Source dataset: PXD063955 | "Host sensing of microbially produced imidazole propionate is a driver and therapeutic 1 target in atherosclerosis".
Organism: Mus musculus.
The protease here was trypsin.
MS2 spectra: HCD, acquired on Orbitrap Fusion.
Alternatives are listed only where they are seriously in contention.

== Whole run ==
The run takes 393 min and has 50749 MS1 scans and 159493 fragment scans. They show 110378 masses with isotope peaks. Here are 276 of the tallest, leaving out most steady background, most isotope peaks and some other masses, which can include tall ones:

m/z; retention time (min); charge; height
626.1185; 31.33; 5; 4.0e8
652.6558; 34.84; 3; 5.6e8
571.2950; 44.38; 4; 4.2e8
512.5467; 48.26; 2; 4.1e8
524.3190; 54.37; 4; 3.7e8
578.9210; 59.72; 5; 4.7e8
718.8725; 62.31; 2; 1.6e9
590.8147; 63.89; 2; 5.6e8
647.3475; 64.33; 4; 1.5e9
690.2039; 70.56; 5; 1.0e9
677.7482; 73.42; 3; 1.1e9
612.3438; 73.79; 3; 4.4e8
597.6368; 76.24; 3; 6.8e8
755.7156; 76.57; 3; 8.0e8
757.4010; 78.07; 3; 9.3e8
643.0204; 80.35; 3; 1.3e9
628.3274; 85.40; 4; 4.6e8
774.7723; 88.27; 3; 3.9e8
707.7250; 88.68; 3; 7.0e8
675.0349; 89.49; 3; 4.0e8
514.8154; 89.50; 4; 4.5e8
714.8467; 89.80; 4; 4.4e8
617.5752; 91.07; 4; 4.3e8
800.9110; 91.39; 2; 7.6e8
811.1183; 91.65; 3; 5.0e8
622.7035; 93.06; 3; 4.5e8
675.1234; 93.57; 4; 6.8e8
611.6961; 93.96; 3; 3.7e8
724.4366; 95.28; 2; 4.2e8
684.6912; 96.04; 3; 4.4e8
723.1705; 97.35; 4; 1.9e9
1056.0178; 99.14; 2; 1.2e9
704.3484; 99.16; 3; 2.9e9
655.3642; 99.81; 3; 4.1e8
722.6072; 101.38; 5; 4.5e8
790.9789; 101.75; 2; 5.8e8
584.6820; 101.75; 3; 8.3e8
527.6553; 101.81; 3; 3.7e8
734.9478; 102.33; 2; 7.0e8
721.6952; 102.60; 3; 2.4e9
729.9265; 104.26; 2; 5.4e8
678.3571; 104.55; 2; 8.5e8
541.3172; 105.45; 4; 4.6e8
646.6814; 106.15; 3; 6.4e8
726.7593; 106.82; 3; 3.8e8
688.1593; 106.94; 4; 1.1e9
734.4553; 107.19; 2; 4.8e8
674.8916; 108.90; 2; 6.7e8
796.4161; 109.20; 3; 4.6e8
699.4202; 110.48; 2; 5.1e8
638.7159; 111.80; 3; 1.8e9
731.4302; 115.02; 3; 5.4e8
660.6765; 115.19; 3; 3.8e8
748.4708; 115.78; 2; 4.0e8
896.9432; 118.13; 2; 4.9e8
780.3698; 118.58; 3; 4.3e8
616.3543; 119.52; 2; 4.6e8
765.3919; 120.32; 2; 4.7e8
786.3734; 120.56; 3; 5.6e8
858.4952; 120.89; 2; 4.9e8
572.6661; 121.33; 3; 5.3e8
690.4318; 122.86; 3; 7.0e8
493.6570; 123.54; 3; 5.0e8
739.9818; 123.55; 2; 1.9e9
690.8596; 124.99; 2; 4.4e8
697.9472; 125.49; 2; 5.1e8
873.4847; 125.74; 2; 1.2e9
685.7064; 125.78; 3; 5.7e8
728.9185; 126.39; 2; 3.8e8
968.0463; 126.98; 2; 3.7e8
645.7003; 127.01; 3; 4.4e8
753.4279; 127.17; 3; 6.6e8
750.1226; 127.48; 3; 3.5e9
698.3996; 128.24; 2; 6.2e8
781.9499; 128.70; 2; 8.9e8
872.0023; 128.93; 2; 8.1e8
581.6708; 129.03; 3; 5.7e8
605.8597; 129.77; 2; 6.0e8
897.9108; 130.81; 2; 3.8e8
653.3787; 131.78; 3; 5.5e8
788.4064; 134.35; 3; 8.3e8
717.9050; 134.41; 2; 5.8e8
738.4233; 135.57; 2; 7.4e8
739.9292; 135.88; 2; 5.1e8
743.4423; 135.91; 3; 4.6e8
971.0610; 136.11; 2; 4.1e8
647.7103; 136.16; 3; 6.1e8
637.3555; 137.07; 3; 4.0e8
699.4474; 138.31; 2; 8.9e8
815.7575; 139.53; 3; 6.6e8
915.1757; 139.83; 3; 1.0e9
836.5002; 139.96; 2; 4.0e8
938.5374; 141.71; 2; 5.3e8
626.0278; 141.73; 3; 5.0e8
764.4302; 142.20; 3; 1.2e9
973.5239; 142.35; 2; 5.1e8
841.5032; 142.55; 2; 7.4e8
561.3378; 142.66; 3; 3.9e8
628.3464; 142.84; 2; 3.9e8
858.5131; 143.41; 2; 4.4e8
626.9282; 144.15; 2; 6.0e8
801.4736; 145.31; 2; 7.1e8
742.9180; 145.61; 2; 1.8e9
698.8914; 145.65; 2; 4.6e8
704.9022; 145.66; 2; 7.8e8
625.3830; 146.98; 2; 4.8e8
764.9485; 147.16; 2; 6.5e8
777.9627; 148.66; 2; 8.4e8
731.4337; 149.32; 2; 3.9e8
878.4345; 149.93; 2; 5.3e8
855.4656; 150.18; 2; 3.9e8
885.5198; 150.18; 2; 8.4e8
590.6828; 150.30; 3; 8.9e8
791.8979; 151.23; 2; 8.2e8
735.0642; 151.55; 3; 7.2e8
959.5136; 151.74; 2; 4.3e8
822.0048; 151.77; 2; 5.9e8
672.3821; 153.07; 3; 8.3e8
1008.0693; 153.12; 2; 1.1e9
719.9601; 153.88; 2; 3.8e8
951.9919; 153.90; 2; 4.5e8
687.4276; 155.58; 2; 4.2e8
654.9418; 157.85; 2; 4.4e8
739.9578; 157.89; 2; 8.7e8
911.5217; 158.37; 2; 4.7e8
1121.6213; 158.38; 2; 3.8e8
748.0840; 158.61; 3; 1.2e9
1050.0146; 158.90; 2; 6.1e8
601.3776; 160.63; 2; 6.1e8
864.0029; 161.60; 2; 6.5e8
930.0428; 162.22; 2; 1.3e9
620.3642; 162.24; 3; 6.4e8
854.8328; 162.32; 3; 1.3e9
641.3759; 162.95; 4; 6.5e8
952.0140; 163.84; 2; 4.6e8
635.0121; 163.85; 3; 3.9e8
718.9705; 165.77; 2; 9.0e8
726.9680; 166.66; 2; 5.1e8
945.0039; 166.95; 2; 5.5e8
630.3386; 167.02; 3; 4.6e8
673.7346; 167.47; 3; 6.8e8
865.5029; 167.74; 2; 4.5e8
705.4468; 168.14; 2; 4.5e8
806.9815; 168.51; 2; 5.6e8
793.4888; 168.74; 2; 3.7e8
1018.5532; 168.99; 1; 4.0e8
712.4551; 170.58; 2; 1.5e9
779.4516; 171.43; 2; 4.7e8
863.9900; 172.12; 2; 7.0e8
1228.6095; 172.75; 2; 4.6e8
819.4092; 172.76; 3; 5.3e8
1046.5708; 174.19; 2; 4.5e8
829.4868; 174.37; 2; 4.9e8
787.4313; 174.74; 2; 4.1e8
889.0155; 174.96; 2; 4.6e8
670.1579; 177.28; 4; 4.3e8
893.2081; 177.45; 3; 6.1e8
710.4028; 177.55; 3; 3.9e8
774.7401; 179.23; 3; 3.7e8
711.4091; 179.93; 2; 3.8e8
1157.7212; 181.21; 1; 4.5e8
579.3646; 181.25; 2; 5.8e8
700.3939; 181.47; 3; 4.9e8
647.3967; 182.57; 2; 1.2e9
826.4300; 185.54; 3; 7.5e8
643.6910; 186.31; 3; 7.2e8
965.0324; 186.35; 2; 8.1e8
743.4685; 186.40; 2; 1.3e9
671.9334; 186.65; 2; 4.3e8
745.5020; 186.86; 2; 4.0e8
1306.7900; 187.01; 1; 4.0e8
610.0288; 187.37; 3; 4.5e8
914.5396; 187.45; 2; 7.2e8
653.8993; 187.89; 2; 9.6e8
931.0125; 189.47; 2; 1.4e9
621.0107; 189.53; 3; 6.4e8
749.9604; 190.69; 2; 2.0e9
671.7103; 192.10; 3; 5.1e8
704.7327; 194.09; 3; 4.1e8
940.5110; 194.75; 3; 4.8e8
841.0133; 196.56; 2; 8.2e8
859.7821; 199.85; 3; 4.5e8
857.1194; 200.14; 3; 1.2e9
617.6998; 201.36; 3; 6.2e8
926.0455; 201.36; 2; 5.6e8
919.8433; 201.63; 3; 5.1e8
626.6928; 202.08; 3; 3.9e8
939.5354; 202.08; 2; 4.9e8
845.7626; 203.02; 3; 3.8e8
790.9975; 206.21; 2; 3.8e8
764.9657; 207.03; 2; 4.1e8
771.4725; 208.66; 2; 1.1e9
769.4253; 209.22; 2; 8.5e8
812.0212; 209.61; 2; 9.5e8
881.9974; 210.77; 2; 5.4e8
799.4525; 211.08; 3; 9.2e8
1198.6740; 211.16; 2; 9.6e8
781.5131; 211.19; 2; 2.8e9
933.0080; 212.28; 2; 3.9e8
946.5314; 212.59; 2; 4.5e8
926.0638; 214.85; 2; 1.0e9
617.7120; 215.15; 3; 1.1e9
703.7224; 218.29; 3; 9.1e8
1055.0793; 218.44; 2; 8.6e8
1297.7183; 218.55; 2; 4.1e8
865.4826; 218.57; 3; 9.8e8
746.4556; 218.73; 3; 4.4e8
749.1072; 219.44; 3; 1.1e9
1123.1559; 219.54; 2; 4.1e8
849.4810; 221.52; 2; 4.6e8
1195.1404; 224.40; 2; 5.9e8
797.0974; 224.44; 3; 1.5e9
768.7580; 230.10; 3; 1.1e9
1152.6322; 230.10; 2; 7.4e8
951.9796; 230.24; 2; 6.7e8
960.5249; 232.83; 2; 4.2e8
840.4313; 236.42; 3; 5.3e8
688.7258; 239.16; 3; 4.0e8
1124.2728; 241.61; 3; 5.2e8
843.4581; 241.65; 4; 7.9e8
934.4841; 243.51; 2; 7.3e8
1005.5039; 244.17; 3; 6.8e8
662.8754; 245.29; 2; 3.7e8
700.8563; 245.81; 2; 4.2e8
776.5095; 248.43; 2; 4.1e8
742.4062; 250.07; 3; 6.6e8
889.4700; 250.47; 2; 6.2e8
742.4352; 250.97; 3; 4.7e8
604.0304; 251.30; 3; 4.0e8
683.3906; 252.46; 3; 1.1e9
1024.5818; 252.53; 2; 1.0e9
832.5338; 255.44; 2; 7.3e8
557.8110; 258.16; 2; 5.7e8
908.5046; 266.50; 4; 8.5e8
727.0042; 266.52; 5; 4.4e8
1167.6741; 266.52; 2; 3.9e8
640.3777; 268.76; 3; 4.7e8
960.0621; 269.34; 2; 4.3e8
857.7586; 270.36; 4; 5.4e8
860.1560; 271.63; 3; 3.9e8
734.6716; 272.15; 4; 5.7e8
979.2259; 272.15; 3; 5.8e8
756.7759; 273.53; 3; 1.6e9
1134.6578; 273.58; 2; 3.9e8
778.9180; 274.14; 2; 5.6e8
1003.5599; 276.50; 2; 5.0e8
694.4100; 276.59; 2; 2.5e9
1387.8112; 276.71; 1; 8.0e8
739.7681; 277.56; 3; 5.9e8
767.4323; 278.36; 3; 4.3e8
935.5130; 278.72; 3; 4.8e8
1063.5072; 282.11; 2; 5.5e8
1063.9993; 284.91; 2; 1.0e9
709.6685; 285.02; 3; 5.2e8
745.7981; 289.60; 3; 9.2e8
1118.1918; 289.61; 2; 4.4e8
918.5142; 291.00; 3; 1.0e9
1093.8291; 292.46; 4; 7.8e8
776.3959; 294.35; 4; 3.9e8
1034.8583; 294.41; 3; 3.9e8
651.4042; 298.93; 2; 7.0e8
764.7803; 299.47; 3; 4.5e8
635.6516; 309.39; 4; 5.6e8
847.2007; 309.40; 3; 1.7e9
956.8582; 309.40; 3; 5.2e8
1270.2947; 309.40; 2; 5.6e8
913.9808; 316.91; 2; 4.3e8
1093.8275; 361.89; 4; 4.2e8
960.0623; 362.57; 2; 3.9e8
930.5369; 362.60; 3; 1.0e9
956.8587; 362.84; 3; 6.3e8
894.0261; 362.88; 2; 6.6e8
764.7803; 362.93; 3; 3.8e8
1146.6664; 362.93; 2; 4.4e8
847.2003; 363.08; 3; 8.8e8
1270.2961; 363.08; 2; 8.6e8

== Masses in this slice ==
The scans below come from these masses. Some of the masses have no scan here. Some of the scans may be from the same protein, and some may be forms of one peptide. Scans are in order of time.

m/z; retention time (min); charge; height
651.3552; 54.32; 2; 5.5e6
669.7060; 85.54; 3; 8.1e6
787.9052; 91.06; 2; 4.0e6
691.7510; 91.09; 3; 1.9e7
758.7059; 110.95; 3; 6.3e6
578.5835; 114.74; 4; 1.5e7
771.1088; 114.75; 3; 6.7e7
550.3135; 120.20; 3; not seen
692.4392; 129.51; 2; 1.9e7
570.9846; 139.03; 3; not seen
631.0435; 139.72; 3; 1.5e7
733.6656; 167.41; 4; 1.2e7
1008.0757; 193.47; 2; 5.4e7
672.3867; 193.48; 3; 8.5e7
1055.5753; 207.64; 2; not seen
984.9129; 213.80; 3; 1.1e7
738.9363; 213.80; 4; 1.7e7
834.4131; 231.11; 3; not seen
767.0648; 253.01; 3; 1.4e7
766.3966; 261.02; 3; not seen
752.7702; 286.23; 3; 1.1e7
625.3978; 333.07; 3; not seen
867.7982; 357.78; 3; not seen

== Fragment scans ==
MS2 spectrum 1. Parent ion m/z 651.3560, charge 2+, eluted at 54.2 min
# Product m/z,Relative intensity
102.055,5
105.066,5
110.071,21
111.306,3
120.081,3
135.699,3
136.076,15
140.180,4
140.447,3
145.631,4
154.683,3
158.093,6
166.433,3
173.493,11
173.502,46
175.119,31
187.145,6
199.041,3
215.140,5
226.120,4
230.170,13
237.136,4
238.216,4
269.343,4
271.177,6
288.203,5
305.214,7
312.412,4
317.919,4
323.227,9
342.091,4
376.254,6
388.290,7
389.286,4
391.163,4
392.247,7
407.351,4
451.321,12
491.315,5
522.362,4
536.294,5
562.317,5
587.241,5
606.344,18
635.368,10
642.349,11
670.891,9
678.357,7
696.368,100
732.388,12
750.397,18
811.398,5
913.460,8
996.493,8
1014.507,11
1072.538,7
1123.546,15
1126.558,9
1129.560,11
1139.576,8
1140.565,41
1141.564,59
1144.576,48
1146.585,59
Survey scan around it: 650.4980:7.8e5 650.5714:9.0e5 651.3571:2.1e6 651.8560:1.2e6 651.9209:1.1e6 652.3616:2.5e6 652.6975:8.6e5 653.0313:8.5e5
Possible peptides:
* [TMTpro]-SVDGSYTIR: 99%
Protein: Vascular cell adhesion protein 1 (Vcam1, P29533)
Ion assignments: imm. Y (136.076), y1-NH3 (158.093), y1 (175.119), y2-NH3 (271.177), y2 (288.203), cleaved tag (305.214), b1 (392.247), b2 (491.315), b3 (606.344), p-H2O(2+) (642.349), y6-H2O (678.357), y6 (696.368), b5-H2O (732.388), b5 (750.397), y7 (811.398), b6 (913.460), b7-H2O (996.493), b7 (1014.507)

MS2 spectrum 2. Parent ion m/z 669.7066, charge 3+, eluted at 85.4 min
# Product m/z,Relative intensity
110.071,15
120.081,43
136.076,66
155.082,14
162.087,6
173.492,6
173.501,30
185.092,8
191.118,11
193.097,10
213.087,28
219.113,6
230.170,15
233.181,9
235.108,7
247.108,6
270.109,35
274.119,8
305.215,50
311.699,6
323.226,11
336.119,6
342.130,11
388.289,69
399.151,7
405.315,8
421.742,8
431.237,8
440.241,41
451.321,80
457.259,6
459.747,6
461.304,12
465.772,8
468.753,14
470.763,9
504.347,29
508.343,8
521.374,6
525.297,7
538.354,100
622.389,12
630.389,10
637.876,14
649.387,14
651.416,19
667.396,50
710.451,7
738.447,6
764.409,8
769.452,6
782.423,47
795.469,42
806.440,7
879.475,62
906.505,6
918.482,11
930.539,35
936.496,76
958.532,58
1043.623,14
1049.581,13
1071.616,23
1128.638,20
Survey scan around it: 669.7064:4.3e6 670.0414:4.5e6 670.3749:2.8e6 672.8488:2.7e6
Possible peptides:
* K[TMTpro]AFSGYLGPDESK[TMTpro]: 95%
Protein: S-formylglutathione hydrolase (Esd, Q9R0P3)
Ion assignments: imm. F (120.081), imm. Y (136.076), int GP (155.082), int PD-CO (185.092), int AF-CO (191.118), int PD (213.087), int AF (219.113), int FS (235.108), int GPD (270.109), cleaved tag (305.215), int PDE (342.130), int GPDE (399.151), a1 (405.315), y5-H2O(2+) (431.237), y5(2+) (440.241), y1 (451.321), y6-H2O(2+) (459.747), y6(2+) (468.753), b6-H2O(2+) (470.763), b2 (504.347), y7(2+) (525.297), y2 (538.354), y3-H2O (649.387), b3 (651.416), y3 (667.396), a4 (710.451), b4 (738.447), y4-H2O (764.409), y4 (782.423), b5 (795.469), y5 (879.475), y6-H2O (918.482), a6 (930.539), y6 (936.496), b6 (958.532), a7 (1043.623), y7 (1049.581), b7 (1071.616), b8 (1128.638)

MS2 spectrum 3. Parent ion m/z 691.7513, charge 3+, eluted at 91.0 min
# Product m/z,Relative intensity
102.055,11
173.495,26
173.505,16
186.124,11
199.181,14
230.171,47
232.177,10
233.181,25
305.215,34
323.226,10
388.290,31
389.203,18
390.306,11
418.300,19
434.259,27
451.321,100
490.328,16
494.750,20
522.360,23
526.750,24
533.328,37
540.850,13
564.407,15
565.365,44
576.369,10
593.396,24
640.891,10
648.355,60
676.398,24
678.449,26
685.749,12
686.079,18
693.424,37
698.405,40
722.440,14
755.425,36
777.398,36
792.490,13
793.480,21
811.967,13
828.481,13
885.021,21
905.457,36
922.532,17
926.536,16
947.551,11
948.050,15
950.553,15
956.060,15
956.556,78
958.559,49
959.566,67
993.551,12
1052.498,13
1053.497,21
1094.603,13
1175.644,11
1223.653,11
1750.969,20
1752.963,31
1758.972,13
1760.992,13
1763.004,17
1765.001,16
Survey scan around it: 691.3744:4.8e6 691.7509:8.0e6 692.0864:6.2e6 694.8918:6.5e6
Possible peptides:
* [TMTpro]-LK[TMTpro]ETAENNLK[TMTpro] with an M+1 precursor: 90%
Protein: Heat shock protein 105 kDa (Hsph1, Q61699)
Ion assignments: imm. E (102.055), cleaved tag (305.215), a1 (390.306), b1 (418.300), y1 (451.321), b3(2+) (490.328), b4(2+) (540.850), y2 (564.407), b5(2+) (576.369), b6(2+) (640.891), y3 (678.449), p-NH3(3+) (685.749), p-NH3(3+) isotope (686.079), y4 (792.490)
Further peaks fit a co-eluting peptide: [TMTpro]-EVDEQM[Oxidation]LNVQNK[TMTpro] (3+), giving b2 (533.328), y2 (565.365), b3 (648.355), y3 (693.424), b4 (777.398), b5 (905.457), b6 (1052.498)

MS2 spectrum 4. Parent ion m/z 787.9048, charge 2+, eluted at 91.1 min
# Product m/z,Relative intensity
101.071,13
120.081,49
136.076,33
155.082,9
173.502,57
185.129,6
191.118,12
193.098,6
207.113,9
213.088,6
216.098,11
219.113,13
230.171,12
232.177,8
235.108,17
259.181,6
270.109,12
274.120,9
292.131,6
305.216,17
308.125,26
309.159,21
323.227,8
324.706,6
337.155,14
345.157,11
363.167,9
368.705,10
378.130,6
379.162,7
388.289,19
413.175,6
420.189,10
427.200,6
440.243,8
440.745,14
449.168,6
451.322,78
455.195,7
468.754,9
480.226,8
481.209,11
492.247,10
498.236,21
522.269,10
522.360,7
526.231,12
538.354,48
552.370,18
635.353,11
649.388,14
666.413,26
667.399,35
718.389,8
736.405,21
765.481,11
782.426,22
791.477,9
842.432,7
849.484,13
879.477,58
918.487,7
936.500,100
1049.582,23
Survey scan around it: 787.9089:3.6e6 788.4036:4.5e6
Against scan 2, this peptide measures about 432.30 Da lighter. Shared peaks include that scan's y1, y2, y3, y4, y5, y6, y6(2+) and y7. Shifted by that mass: scan 2's b3 to 219.113 (b2 here), b5 to 363.167 (b4 here), b6 to 526.231 (b5 here).
Possible peptides:
* AFSGYLGPDESK[TMTpro]: 99%
Protein: S-formylglutathione hydrolase (Esd, Q9R0P3)
Ion assignments: imm. F (120.081), imm. Y (136.076), int GP (155.082), a2 (191.118), int FS-CO (207.113), int PD (213.088), b2 (219.113), int FS (235.108), int GPD (270.109), int FSG-H2O (274.120), int FSG (292.131), cleaved tag (305.216), int SGY (308.125), b4-H2O (345.157), b4 (363.167), y1 (451.322), int FSGY (455.195), y6(2+) (468.754), a5 (498.236), b5 (526.231), y2 (538.354), y3-H2O (649.388), y3 (667.399), y4 (782.426), y5 (879.477), y6-H2O (918.487), y6 (936.500), y7 (1049.582)

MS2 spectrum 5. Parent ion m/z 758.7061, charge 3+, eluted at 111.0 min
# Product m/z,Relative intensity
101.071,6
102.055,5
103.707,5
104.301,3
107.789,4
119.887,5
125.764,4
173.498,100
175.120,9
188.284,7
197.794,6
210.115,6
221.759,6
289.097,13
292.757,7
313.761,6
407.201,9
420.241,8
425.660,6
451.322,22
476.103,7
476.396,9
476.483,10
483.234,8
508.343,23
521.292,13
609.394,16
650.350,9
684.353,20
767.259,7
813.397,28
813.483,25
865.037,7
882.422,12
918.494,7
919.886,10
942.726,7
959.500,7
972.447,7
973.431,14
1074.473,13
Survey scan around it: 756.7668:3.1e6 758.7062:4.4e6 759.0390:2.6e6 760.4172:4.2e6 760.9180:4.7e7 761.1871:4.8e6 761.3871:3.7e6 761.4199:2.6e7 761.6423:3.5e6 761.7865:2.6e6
Possible peptides:
* [TMTpro]-DTYEC[Carbamidomethyl]TC[Carbamidomethyl]QVGFTGK[TMTpro]: 99%
Protein: Neurogenic locus notch homolog protein 2 (Notch2, O35516)
Ion assignments: imm. Q (101.071), imm. E (102.055), b1 (420.241), y1 (451.322), y2 (508.343), b2 (521.292), y3 (609.394), b3 (684.353), b4 (813.397), y5 (813.483), b5 (973.431), b6 (1074.473)

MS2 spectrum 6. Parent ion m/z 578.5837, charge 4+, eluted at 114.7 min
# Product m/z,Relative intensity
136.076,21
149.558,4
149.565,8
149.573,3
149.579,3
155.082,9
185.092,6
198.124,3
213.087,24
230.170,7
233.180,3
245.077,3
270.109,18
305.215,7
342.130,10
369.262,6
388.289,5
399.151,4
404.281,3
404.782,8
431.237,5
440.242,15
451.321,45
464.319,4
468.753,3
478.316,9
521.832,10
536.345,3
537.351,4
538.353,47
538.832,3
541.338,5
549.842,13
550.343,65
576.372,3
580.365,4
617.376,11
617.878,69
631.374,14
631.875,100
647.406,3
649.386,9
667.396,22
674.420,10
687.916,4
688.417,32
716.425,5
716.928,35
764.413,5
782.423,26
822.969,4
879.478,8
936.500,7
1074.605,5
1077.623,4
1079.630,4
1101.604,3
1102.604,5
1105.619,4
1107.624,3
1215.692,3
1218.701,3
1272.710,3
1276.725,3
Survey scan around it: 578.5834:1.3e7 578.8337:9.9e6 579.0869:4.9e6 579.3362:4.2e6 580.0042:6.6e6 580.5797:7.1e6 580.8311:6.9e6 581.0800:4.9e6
Compared with scan 2, this peptide measures about 304.21 Da heavier. Shared peaks include scan 2's y1, y2, y3, y4, y5, y5(2+), y6 and y6(2+).
Possible peptides:
* [TMTpro]-K[TMTpro]AFSGYLGPDESK[TMTpro]: 99%
Protein: S-formylglutathione hydrolase (Esd, Q9R0P3)
Ion assignments: imm. Y (136.076), int GP (155.082), int PD-CO (185.092), int PD (213.087), int DE (245.077), int GPD (270.109), cleaved tag (305.215), int PDE (342.130), b1(2+) (369.262), int GPDE (399.151), b2(2+) (404.782), y5-H2O(2+) (431.237), y5(2+) (440.242), y1 (451.321), y6(2+) (468.753), b3(2+) (478.316), b4(2+) (521.832), y2 (538.353), b5-H2O(2+) (541.338), b5(2+) (550.343), b6(2+) (631.875), y3-H2O (649.386), y3 (667.396), b7(2+) (688.417), b8(2+) (716.928), y4-H2O (764.413), y4 (782.423), b10(2+) (822.969), y5 (879.478), y6 (936.500)

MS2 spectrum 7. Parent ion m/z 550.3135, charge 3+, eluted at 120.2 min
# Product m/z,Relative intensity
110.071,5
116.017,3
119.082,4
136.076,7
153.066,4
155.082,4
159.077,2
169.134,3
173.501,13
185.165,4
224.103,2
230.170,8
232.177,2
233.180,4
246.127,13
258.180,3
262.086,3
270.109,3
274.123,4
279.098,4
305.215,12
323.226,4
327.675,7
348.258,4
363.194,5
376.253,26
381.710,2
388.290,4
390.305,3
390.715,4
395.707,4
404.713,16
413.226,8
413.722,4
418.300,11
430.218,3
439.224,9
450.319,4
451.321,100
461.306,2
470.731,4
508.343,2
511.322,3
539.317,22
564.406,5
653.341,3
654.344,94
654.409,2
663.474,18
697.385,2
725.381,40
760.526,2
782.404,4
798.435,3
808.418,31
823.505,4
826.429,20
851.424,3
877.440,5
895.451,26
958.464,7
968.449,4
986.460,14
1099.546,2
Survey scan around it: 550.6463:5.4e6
Possible peptides:
* [TMTpro]-AYDATC[Carbamidomethyl]LVK[TMTpro]: 99%
Protein: S-formylglutathione hydrolase (Esd, Q9R0P3)
Ion assignments: imm. Y (136.076), int C[Carbamidomethyl]L-CO (246.127), int TC[Carbamidomethyl] (262.086), int C[Carbamidomethyl]L (274.123), int YD (279.098), cleaved tag (305.215), a1 (348.258), b1 (376.253), y1 (451.321), a2 (511.322), b2 (539.317), b3 (654.344), y3 (663.474), a4 (697.385), b4 (725.381), a5 (798.435), b5-H2O (808.418), y4 (823.505), b5 (826.429), a6 (958.464), b6-H2O (968.449), b6 (986.460), b7 (1099.546)

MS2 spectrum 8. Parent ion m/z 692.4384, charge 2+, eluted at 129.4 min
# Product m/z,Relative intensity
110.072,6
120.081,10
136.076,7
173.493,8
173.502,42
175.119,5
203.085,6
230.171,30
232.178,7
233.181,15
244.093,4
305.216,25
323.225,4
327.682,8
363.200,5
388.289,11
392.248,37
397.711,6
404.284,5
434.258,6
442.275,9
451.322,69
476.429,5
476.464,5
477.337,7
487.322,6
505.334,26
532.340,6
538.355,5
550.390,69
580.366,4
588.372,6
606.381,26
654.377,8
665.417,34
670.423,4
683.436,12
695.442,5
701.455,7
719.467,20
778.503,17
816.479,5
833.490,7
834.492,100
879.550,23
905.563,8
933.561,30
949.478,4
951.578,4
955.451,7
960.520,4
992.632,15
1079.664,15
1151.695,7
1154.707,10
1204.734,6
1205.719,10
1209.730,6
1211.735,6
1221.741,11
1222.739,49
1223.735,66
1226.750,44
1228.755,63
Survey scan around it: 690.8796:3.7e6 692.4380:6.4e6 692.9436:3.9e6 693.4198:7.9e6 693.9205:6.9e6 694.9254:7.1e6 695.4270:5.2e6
Possible peptides:
* [TMTpro]-SLTLDVK[TMTpro]: 99%
Protein: Vascular cell adhesion protein 1 (Vcam1, P29533)
Ion assignments: cleaved tag (305.216), b1 (392.248), y1 (451.322), a2 (477.337), b2-H2O (487.322), b2 (505.334), y2 (550.390), b3-H2O (588.372), b3 (606.381), y3 (665.417), p-H2O(2+) (683.436), b4-H2O (701.455), b4 (719.467), y4 (778.503), b5-H2O (816.479), b5 (834.492), y5 (879.550), a6 (905.563), b6 (933.561), y6 (992.632)

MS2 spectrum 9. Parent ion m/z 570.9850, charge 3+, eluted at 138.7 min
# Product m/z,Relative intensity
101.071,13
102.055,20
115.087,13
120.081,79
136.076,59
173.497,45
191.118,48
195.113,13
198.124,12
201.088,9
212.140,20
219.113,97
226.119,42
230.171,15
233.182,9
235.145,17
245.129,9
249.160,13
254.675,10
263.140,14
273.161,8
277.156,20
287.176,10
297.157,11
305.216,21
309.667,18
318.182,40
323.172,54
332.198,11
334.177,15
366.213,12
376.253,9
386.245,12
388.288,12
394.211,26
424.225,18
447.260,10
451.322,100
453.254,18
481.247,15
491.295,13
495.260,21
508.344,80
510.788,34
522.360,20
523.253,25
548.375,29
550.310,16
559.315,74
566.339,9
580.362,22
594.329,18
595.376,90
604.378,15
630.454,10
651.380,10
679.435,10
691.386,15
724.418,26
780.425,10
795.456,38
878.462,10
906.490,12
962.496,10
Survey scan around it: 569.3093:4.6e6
Possible peptides:
* FAVYLPPQAESGK[TMTpro]: 99%
Protein: S-formylglutathione hydrolase (Esd, Q9R0P3)
Ion assignments: imm. Q (101.071), imm. E (102.055), imm. F (120.081), imm. Y (136.076), a2 (191.118), int PP (195.113), int PQ-CO (198.124), int AE (201.088), b2 (219.113), int PQ (226.119), int VY-CO (235.145), int YL-CO (249.160), y2(2+) (254.675), int VY (263.140), int YL (277.156), int PQA (297.157), cleaved tag (305.216), b3 (318.182), int PPQ (323.172), int AVY (334.177), int PPQA (394.211), int AVYL (447.260), y1 (451.322), y6-H2O(2+) (453.254), b4 (481.247), y2 (508.344), y7(2+) (510.788), int PPQAE (523.253), y8-H2O(2+) (550.310), y8(2+) (559.315), a5 (566.339), b5 (594.329), y3 (595.376), b6 (691.386), y4 (724.418), y5 (795.456), y6-NH3 (906.490)

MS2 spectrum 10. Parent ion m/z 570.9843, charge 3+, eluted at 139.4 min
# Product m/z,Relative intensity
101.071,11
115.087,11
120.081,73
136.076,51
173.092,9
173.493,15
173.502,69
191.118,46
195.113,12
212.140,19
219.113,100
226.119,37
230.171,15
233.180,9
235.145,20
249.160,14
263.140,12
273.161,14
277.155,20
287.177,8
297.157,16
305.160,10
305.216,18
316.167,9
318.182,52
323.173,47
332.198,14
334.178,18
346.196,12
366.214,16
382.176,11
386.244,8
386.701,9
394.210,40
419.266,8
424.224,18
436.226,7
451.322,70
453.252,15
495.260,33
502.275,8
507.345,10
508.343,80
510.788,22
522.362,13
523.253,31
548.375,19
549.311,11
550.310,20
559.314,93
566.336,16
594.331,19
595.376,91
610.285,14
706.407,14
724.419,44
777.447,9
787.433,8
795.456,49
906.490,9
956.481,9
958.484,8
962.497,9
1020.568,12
The same precursor as scan 9. Recurring here: scan 9's b5, y1, y2, y3, y4, y5, y7(2+) and y8(2+).
Possible peptides:
* FAVYLPPQAESGK[TMTpro]: 99%
Protein: S-formylglutathione hydrolase (Esd, Q9R0P3)
Ion assignments: imm. Q (101.071), imm. F (120.081), imm. Y (136.076), a2 (191.118), int PP (195.113), b2 (219.113), int PQ (226.119), int VY-CO (235.145), int YL-CO (249.160), int VY (263.140), int YL (277.155), int PQA (297.157), cleaved tag (305.216), b3 (318.182), int PPQ (323.173), int AVY (334.178), int PPQA (394.210), y1 (451.322), y6-H2O(2+) (453.252), y7-NH3(2+) (502.275), y2 (508.343), y7(2+) (510.788), int PPQAE (523.253), y8-H2O(2+) (550.310), y8(2+) (559.314), a5 (566.336), b5 (594.331), y3 (595.376), int PPQAES (610.285), y4-H2O (706.407), y4 (724.419), y5-H2O (777.447), y5 (795.456), y6-NH3 (906.490), y7 (1020.568)

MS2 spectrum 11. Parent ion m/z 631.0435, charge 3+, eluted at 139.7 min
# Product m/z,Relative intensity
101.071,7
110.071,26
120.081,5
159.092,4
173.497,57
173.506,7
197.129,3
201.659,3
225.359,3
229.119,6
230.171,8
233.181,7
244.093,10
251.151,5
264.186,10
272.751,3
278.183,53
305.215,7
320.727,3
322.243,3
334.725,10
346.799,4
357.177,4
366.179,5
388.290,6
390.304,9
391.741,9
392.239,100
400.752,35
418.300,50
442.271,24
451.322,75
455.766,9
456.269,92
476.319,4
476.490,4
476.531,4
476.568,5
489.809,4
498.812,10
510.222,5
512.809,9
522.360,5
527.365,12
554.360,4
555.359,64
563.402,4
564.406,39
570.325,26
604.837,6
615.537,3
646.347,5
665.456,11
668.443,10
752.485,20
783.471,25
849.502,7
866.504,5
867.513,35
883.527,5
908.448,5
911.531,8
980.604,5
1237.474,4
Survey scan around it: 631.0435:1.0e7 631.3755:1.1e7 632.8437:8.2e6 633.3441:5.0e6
Possible peptides:
* [TMTpro]-LHIDQIDSTLK[TMTpro]: 99%
Protein: Vascular cell adhesion protein 1 (Vcam1, P29533)
Ion assignments: imm. Q (101.071), imm. H (110.071), int ID (229.119), int DQ (244.093), int HI (251.151), b2(2+) (278.183), cleaved tag (305.215), b3(2+) (334.725), int IDQ (357.177), int HID (366.179), a1 (390.304), b4(2+) (392.239), b1 (418.300), y1 (451.322), b5(2+) (456.269), b6(2+) (512.809), a2 (527.365), b2 (555.359), y2 (564.406), b7(2+) (570.325), b8-H2O(2+) (604.837), y3 (665.456), b3 (668.443), y4 (752.485), b4 (783.471), y5-H2O (849.502), y5 (867.513), b5 (911.531), y6 (980.604)

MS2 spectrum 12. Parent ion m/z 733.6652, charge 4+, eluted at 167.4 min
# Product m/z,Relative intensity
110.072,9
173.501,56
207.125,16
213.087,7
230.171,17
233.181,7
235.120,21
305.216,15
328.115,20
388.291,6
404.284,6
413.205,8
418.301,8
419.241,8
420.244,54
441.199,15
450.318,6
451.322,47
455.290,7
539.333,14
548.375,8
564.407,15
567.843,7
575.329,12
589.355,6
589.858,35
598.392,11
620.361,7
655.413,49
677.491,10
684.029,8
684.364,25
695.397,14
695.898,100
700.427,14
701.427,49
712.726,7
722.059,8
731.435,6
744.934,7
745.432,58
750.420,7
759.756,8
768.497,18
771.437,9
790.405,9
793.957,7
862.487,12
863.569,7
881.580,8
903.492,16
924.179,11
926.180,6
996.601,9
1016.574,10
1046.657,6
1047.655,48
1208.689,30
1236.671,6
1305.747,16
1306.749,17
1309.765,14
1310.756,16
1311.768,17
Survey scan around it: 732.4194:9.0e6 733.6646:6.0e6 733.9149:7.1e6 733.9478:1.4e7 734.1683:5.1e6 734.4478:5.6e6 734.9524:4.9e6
Possible peptides:
* [TMTpro]-DK[TMTpro]GPATPDVPHPDDLIGFK[TMTpro]: 99%
Protein: Superkiller complex protein 2 (Skic2, Q6NZR5)
Ion assignments: imm. H (110.072), int PH-CO (207.125), int PD (213.087), int PH (235.120), cleaved tag (305.216), int PDD (328.115), int TPDV (413.205), b1 (420.244), int PDDL (441.199), y1 (451.322), b3(2+) (455.290), b5(2+) (539.333), b11(3+) (575.329), b6(2+) (589.858), y2 (598.392), y3 (655.413), b14(3+) (684.364), b8(2+) (695.898), b15(3+) (722.059), b9(2+) (745.432), b16(3+) (759.756), y4 (768.497), y11(2+) (771.437), b10(2+) (793.957), b11(2+) (862.487), y5 (881.580), y6 (996.601), y8 (1208.689)
Further peaks fit a co-eluting peptide: [TMTpro]-DPSWIIK[TMTpro] (2+), giving y2 (564.407), y3 (677.491), b4 (790.405), y4 (863.569), b5 (903.492), b6 (1016.574), y6 (1047.655)

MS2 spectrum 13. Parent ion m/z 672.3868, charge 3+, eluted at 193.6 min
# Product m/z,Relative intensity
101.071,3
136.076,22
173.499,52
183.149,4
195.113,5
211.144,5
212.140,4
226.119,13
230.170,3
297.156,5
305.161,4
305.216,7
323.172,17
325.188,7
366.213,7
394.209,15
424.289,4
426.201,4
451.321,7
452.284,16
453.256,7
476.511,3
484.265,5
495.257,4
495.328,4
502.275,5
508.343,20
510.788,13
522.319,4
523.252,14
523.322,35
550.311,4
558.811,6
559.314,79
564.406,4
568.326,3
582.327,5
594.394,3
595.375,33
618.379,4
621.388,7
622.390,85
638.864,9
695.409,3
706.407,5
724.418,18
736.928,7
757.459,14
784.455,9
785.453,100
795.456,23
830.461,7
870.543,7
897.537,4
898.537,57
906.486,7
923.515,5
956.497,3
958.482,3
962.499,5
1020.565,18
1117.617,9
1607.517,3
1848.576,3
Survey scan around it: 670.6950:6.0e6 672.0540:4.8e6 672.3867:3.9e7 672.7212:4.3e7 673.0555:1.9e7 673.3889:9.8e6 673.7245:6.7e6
Compared with scan 9, this peptide measures about 304.21 Da heavier. The peaks in common include that scan's y1, y2, y3, y4, y5, y7(2+) and y8(2+). Shifted by that mass: scan 9's b2 to 523.322, b3 to 622.390, b4 to 785.453, b5 to 898.537.
Possible peptides:
* [TMTpro]-FAVYLPPQAESGK[TMTpro]: 99%
Protein: S-formylglutathione hydrolase (Esd, Q9R0P3)
Ion assignments: imm. Q (101.071), imm. Y (136.076), int LP-CO (183.149), int PP (195.113), int LP (211.144), int PQ (226.119), int PQA (297.156), cleaved tag (305.216), int PPQ (323.172), int PPQA (394.209), a1 (424.289), int PQAE (426.201), y1 (451.321), b1 (452.284), y6-H2O(2+) (453.256), a2 (495.328), y7-NH3(2+) (502.275), y2 (508.343), y7(2+) (510.788), int PPQAE (523.252), b2 (523.322), y8-H2O(2+) (550.311), y8(2+) (559.314), a3 (594.394), y3 (595.375), b3 (622.390), y4-H2O (706.407), y4 (724.418), a4 (757.459), b4 (785.453), y5 (795.456), a5 (870.543), b5 (898.537), y6-NH3 (906.486), y6 (923.515), y7 (1020.565), y8 (1117.617)

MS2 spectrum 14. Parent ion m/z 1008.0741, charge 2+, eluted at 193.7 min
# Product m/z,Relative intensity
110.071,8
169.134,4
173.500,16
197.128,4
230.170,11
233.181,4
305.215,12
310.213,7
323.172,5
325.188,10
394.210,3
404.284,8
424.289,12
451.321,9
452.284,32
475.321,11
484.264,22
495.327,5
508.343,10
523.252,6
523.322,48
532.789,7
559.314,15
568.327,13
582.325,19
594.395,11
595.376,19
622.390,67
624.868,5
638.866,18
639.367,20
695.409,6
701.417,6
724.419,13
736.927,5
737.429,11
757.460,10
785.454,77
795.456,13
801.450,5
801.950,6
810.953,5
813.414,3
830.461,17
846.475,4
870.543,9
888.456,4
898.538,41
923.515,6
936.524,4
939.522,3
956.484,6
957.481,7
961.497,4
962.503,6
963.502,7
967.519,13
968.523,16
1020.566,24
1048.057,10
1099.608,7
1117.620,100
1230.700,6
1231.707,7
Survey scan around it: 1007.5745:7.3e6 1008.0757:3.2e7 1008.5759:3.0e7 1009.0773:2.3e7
Same neutral mass as scan 13, in a different charge state and at about the same time. The peaks in common include that scan's y2, y3, y4, y5, y6, y7, y8 and y8(2+).
Possible peptides:
* [TMTpro]-FAVYLPPQAESGK[TMTpro]: 99%
Protein: S-formylglutathione hydrolase (Esd, Q9R0P3)
Ion assignments: cleaved tag (305.215), int PPQ (323.172), int PPQA (394.210), a1 (424.289), y1 (451.321), b1 (452.284), a2 (495.327), y2 (508.343), int PPQAE (523.252), b2 (523.322), y8(2+) (559.314), a3 (594.395), y3 (595.376), b3 (622.390), y4 (724.419), a4 (757.460), b4 (785.454), y5 (795.456), a5 (870.543), b5 (898.538), y6 (923.515), y7 (1020.566), y8-H2O (1099.608), y8 (1117.620), y9 (1230.700), y9 isotope (1231.707)

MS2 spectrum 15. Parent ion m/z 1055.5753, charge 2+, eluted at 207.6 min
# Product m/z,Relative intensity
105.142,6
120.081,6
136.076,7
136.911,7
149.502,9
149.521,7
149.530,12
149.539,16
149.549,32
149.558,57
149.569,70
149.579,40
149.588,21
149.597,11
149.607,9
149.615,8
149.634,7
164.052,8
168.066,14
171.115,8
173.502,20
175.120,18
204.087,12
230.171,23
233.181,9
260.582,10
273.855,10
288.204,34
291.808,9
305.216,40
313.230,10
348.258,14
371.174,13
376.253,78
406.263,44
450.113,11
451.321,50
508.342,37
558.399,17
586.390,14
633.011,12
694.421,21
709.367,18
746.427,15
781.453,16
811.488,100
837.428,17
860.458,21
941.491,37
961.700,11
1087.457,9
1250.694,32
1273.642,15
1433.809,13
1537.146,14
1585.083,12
Possible peptides:
* [TMTpro]-APIC[Carbamidomethyl]NPVLC[Carbamidomethyl]SWGK[TMTpro]: 99%
Protein: S-formylglutathione hydrolase (Esd, Q9R0P3)
Ion assignments: cleaved tag (305.216), a1 (348.258), int PIC[Carbamidomethyl] (371.174), b1 (376.253), y1 (451.321), y2 (508.342), a3 (558.399), b3 (586.390), y3 (694.421), b4 (746.427), y4 (781.453), b5 (860.458), y5 (941.491), y8 (1250.694)

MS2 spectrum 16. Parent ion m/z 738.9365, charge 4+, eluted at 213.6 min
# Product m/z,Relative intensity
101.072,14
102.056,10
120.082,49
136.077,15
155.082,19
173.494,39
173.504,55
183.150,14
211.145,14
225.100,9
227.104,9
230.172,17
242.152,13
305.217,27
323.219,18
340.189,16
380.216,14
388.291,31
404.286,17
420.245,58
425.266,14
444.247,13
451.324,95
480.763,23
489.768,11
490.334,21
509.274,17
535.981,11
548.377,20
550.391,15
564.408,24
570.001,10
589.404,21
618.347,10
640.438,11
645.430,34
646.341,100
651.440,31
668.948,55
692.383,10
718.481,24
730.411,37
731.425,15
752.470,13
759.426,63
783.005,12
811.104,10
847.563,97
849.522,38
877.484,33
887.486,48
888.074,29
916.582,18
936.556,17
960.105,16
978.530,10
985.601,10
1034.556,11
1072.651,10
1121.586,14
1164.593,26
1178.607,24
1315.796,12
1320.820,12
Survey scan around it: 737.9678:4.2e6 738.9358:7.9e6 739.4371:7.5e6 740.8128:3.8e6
Possible peptides:
* [TMTpro]-DPEIQFSGPLEVGK[TMTpro]PVTVK[TMTpro]: 99%
Protein: Vascular cell adhesion protein 1 (Vcam1, P29533)
Ion assignments: imm. Q (101.072), imm. E (102.056), imm. F (120.082), int GP (155.082), int PL-CO (183.150), int PL (211.145), int PE (227.104), int IQ (242.152), cleaved tag (305.217), int PEI (340.189), b1 (420.245), y1 (451.324), int GK[TMTpro] (490.334), y2 (550.391), int VGK[TMTpro] (589.404), a3 (618.347), y6(2+) (640.438), b3 (646.341), y3 (651.440), y7(2+) (668.948), y8(2+) (718.481), b4 (759.426), y9(2+) (783.005), y5 (847.563), b5 (887.486), y11(2+) (888.074), y12(2+) (916.582), y13(2+) (960.105), b6 (1034.556), b7 (1121.586), b8 (1178.607)

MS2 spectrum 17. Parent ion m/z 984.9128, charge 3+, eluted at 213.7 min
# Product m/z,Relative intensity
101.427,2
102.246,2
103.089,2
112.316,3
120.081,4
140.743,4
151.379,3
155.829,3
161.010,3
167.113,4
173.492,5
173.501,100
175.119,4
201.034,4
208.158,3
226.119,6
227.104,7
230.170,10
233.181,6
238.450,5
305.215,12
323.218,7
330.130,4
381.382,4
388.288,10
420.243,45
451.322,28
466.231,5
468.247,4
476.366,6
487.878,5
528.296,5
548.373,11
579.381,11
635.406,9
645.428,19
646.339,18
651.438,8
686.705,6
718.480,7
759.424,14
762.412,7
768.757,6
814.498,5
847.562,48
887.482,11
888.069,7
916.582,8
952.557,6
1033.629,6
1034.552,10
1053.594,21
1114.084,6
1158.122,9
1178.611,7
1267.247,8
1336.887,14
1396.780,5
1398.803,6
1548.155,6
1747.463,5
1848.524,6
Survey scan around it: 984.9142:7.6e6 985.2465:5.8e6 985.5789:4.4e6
The same neutral mass as scan 16, at another charge and at about the same time. The peaks in common include scan 16's b6, b8, y1, y3, y5, y8(2+), y11(2+) and y12(2+).
Possible peptides:
* [TMTpro]-DPEIQFSGPLEVGK[TMTpro]PVTVK[TMTpro]: 99%
Protein: Vascular cell adhesion protein 1 (Vcam1, P29533)
Ion assignments: imm. F (120.081), int PE (227.104), cleaved tag (305.215), b1 (420.243), y1 (451.322), int PEIQ (468.247), b3 (646.339), y3 (651.438), y8(2+) (718.480), b4 (759.424), y5 (847.562), b5 (887.482), y11(2+) (888.069), y12(2+) (916.582), y14(2+) (1033.629), b6 (1034.552), b14(2+) (1053.594), b8 (1178.611), y18(2+) (1267.247), y7 (1336.887)

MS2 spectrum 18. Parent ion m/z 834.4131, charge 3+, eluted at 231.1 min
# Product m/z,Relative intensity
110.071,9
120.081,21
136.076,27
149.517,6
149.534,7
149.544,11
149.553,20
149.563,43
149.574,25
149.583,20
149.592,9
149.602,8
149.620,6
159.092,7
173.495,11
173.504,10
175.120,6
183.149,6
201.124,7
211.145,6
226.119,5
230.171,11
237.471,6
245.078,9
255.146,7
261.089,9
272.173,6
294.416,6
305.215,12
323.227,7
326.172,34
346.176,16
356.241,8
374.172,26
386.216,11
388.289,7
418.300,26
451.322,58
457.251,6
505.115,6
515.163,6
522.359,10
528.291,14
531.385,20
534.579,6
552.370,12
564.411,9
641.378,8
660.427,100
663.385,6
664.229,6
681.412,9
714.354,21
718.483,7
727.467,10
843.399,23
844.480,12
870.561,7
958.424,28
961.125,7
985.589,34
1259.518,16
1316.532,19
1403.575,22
Possible peptides:
* [TMTpro]-LLEPLDLSGGDEDEGEAAGGPR: 99%
Protein: Superkiller complex protein 2 (Skic2, Q6NZR5)
Ion assignments: y1 (175.120), y2-NH3 (255.146), y2 (272.173), cleaved tag (305.215), int PLD (326.172), y4 (386.216), b1 (418.300), y5 (457.251), y6 (528.291), b2 (531.385), b3 (660.427), y8 (714.354), y9 (843.399), b5 (870.561), y10 (958.424), b6 (985.589), y13 (1259.518), y14 (1316.532), y15 (1403.575)

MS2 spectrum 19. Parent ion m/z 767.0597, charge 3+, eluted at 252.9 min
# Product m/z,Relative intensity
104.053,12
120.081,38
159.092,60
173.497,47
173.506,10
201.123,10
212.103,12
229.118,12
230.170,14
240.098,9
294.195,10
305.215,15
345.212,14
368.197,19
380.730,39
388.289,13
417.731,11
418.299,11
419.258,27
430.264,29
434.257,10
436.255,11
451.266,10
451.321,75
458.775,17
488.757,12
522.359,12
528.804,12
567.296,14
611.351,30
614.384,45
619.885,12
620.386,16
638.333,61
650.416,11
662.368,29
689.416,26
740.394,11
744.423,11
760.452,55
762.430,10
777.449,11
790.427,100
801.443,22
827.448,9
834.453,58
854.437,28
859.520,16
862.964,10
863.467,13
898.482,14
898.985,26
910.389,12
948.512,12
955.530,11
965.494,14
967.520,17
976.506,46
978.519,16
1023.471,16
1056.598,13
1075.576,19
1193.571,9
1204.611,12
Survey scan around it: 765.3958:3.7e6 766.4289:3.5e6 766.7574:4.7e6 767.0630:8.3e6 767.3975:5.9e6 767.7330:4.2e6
Possible peptides:
* [TMTpro]-NPVEGFSAGLIDDNDLYR: 90%
Protein: Ubiquitin-conjugating enzyme E2 G1 (Ube2g1, P62254)
Ion assignments: imm. F (120.081), cleaved tag (305.215), b1 (419.258), y3 (451.266), b4 (744.423), b5 (801.443), y7 (910.389), b6 (948.512), y8 (1023.471), y10 (1193.571)
Further peaks fit a co-eluting peptide: [TMTpro]-ELDQWVEQLNEC[Carbamidomethyl]K[TMTpro] (3+), giving y1 (451.321), y2 (611.351), b3 (662.368), y3 (740.394), b4 (790.427), y4 (854.437), y5 (967.520), b5 (976.506), b6 (1075.576), b7 (1204.611)

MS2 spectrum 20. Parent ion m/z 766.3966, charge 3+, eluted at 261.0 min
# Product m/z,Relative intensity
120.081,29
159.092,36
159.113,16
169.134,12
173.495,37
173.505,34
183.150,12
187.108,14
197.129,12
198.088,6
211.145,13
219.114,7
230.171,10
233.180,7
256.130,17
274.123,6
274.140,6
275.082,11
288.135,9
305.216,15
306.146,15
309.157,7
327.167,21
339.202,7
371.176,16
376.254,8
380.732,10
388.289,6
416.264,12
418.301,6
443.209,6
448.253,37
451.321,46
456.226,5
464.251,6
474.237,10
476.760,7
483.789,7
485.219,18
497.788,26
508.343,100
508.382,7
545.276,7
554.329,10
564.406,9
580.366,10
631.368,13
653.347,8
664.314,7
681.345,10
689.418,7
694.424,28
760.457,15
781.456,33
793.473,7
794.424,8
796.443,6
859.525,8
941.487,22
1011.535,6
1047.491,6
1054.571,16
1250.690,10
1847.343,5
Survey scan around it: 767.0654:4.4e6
Relative to scan 15, the neutral mass is about 187.03 Da heavier. Recurring here: that scan's y1, y2, y3, y4, y5 and y8. Shifted by that mass: scan 15's b5 to 1047.491 (b10 here).
Possible peptides:
* SVSAFAPIC[Carbamidomethyl]NPVLC[Carbamidomethyl]SWGK[TMTpro]: 99%
Protein: S-formylglutathione hydrolase (Esd, Q9R0P3)
Ion assignments: imm. F (120.081), imm. W (159.092), a2 (159.113), int PV-CO (169.134), int PI-CO (183.150), b2 (187.108), int PV (197.129), int PI (211.145), int AF (219.114), b3-H2O (256.130), int IC[Carbamidomethyl] (274.123), b3 (274.140), int C[Carbamidomethyl]N (275.082), int SAF-H2O (288.135), cleaved tag (305.216), int SAF (306.146), b4-H2O (327.167), y3-NH3(2+) (339.202), int PIC[Carbamidomethyl] (371.176), y1 (451.321), b5-H2O (474.237), int PIC[Carbamidomethyl]N (485.219), y2 (508.343), b6-H2O (545.276), int PIC[Carbamidomethyl]NPV (681.345), y3 (694.424), y4 (781.456), y5 (941.487), b10 (1047.491), y6 (1054.571), y8 (1250.690)

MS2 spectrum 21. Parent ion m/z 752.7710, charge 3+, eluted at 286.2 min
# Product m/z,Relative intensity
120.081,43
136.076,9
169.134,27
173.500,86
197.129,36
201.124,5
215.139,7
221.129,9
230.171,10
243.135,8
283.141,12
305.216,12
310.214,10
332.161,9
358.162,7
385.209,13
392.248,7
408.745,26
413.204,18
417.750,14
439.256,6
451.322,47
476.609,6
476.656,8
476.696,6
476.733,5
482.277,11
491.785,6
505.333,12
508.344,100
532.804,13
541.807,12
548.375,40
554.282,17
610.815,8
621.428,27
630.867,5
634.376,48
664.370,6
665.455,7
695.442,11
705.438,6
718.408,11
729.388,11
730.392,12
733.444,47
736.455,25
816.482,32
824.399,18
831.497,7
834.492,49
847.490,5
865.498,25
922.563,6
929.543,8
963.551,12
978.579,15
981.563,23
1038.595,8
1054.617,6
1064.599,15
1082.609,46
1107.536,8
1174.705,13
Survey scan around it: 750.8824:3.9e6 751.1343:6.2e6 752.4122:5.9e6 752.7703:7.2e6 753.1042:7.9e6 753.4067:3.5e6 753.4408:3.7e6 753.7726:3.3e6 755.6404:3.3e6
Possible peptides:
* [TMTpro]-SLEVTFTPVIEDIGK[TMTpro]: 99%
Protein: Vascular cell adhesion protein 1 (Vcam1, P29533)
Ion assignments: imm. F (120.081), int PV-CO (169.134), int PV (197.129), int VT (201.124), int LE-CO (215.139), int LE (243.135), cleaved tag (305.216), int PVI (310.214), int IED (358.162), b1 (392.248), int PVIE (439.256), y1 (451.322), b2 (505.333), y2 (508.344), int PVIED (554.282), y3 (621.428), b3 (634.376), b4 (733.444), y4 (736.455), b5-H2O (816.482), b5 (834.492), y5-H2O (847.490), y5 (865.498), b6-H2O (963.551), y6 (978.579), b6 (981.563), a7 (1054.617), b7-H2O (1064.599), b7 (1082.609), y8 (1174.705)
Further peaks fit a co-eluting peptide: [TMTpro]-IDMC[Carbamidomethyl]PANILQETLK[TMTpro] (3+), giving b3 (664.370), y3 (665.455), b4 (824.399), y5 (922.563)

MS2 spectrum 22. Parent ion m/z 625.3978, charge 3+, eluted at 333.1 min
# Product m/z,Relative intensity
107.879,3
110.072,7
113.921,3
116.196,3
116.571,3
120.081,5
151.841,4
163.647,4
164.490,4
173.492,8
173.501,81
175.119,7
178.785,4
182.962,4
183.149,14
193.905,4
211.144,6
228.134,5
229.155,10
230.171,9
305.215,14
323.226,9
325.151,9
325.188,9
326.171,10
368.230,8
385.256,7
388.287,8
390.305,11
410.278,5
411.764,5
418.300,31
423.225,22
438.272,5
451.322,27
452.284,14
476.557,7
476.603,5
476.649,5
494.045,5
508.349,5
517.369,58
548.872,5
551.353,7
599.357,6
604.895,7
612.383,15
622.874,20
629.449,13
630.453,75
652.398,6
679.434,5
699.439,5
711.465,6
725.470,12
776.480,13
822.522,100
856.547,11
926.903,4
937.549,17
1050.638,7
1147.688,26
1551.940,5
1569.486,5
Possible peptides:
* [TMTpro]-LVLPPLDPLNLPLR: 99%
Protein: Superkiller complex protein 2 (Skic2, Q6NZR5)
Ion assignments: y1 (175.119), int LP-CO (183.149), int LP (211.144), int LN (228.134), cleaved tag (305.215), int PLN (325.188), int PLD (326.171), y3-NH3 (368.230), y3 (385.256), a1 (390.305), y7(2+) (411.764), b1 (418.300), int PPLD (423.225), int PLNL (438.272), b2 (517.369), y5 (612.383), y11(2+) (622.874), b3 (630.453), y6 (725.470), y7 (822.522), y8 (937.549), y9 (1050.638), y10 (1147.688)

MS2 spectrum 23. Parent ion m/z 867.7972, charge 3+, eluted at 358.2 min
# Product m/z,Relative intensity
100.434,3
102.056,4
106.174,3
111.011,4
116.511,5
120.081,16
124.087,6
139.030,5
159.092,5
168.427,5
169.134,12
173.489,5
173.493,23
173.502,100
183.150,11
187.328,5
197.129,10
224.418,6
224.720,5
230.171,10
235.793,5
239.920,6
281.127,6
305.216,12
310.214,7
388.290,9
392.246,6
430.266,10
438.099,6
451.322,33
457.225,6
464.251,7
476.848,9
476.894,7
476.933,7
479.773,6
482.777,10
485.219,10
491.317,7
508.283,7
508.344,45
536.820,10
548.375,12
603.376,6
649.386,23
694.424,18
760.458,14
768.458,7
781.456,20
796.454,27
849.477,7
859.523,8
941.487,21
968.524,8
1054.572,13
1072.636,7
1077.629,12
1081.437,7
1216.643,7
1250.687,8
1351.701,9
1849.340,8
Compared with scan 20, this peptide measures about 304.20 Da heavier. Recurring here: that scan's y1, y2, y3, y4, y5, y6 and y8. Moved by the same mass: scan 20's b2 to 491.317, b10 to 1351.701.
Possible peptides:
* [TMTpro]-SVSAFAPIC[Carbamidomethyl]NPVLC[Carbamidomethyl]SWGK[TMTpro]: 99%
Protein: S-formylglutathione hydrolase (Esd, Q9R0P3)
Ion assignments: imm. F (120.081), imm. W (159.092), cleaved tag (305.216), int PVL (310.214), b1 (392.246), y1 (451.322), int PIC[Carbamidomethyl]N (485.219), b2 (491.317), y2 (508.344), b4 (649.386), y3 (694.424), a5 (768.458), y4 (781.456), b5 (796.454), b6-H2O (849.477), y5 (941.487), y6 (1054.572), b8 (1077.629), y8 (1250.687), b10 (1351.701)

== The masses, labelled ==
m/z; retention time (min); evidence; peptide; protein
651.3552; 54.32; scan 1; [TMTpro]-SVDGSYTIR; Vcam1
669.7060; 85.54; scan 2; K[TMTpro]AFSGYLGPDESK[TMTpro]; Esd
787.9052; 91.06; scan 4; AFSGYLGPDESK[TMTpro]; Esd
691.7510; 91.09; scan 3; [TMTpro]-LK[TMTpro]ETAENNLK[TMTpro] with an M+1 precursor; Hsph1
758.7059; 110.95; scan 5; [TMTpro]-DTYEC[Carbamidomethyl]TC[Carbamidomethyl]QVGFTGK[TMTpro]; Notch2
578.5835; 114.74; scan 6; [TMTpro]-K[TMTpro]AFSGYLGPDESK[TMTpro]; Esd
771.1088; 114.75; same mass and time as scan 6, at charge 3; [TMTpro]-K[TMTpro]AFSGYLGPDESK[TMTpro]; Esd
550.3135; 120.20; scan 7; [TMTpro]-AYDATC[Carbamidomethyl]LVK[TMTpro]; Esd
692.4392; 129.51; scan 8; [TMTpro]-SLTLDVK[TMTpro]; Vcam1
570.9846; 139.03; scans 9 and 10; FAVYLPPQAESGK[TMTpro]; Esd
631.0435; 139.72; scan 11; [TMTpro]-LHIDQIDSTLK[TMTpro]; Vcam1
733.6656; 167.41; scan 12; [TMTpro]-DK[TMTpro]GPATPDVPHPDDLIGFK[TMTpro]; Skic2
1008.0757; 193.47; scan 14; [TMTpro]-FAVYLPPQAESGK[TMTpro]; Esd
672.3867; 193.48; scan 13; [TMTpro]-FAVYLPPQAESGK[TMTpro]; Esd
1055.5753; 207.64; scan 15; [TMTpro]-APIC[Carbamidomethyl]NPVLC[Carbamidomethyl]SWGK[TMTpro]; Esd
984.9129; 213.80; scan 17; [TMTpro]-DPEIQFSGPLEVGK[TMTpro]PVTVK[TMTpro]; Vcam1
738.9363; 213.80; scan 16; [TMTpro]-DPEIQFSGPLEVGK[TMTpro]PVTVK[TMTpro]; Vcam1
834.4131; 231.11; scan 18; [TMTpro]-LLEPLDLSGGDEDEGEAAGGPR; Skic2
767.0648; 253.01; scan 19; [TMTpro]-NPVEGFSAGLIDDNDLYR; Ube2g1
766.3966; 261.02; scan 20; SVSAFAPIC[Carbamidomethyl]NPVLC[Carbamidomethyl]SWGK[TMTpro]; Esd
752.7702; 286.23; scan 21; [TMTpro]-SLEVTFTPVIEDIGK[TMTpro]; Vcam1
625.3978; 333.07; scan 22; [TMTpro]-LVLPPLDPLNLPLR; Skic2
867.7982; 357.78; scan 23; [TMTpro]-SVSAFAPIC[Carbamidomethyl]NPVLC[Carbamidomethyl]SWGK[TMTpro]; Esd

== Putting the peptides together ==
- Scans 1, 8, 11, 16, 17 and 21: 5 peptides of Vascular cell adhesion protein 1 (Vcam1, P29533). These scans cover residues 118-136, 177-191, 199-209, 648-656 and 680-686 of its 739 residues.
- Scans 2, 4, 6, 7, 9, 10, 13, 14, 15, 20 and 23: 6 peptides of S-formylglutathione hydrolase (Esd, Q9R0P3). These scans cover residues 32-44, 168-198 and 201-209 of its 282 residues.
- Scans 12, 18 and 22: 3 peptides of Superkiller complex protein 2 (Skic2, Q6NZR5). These scans cover residues 7-20, 214-235 and 885-903 of its 1244 residues.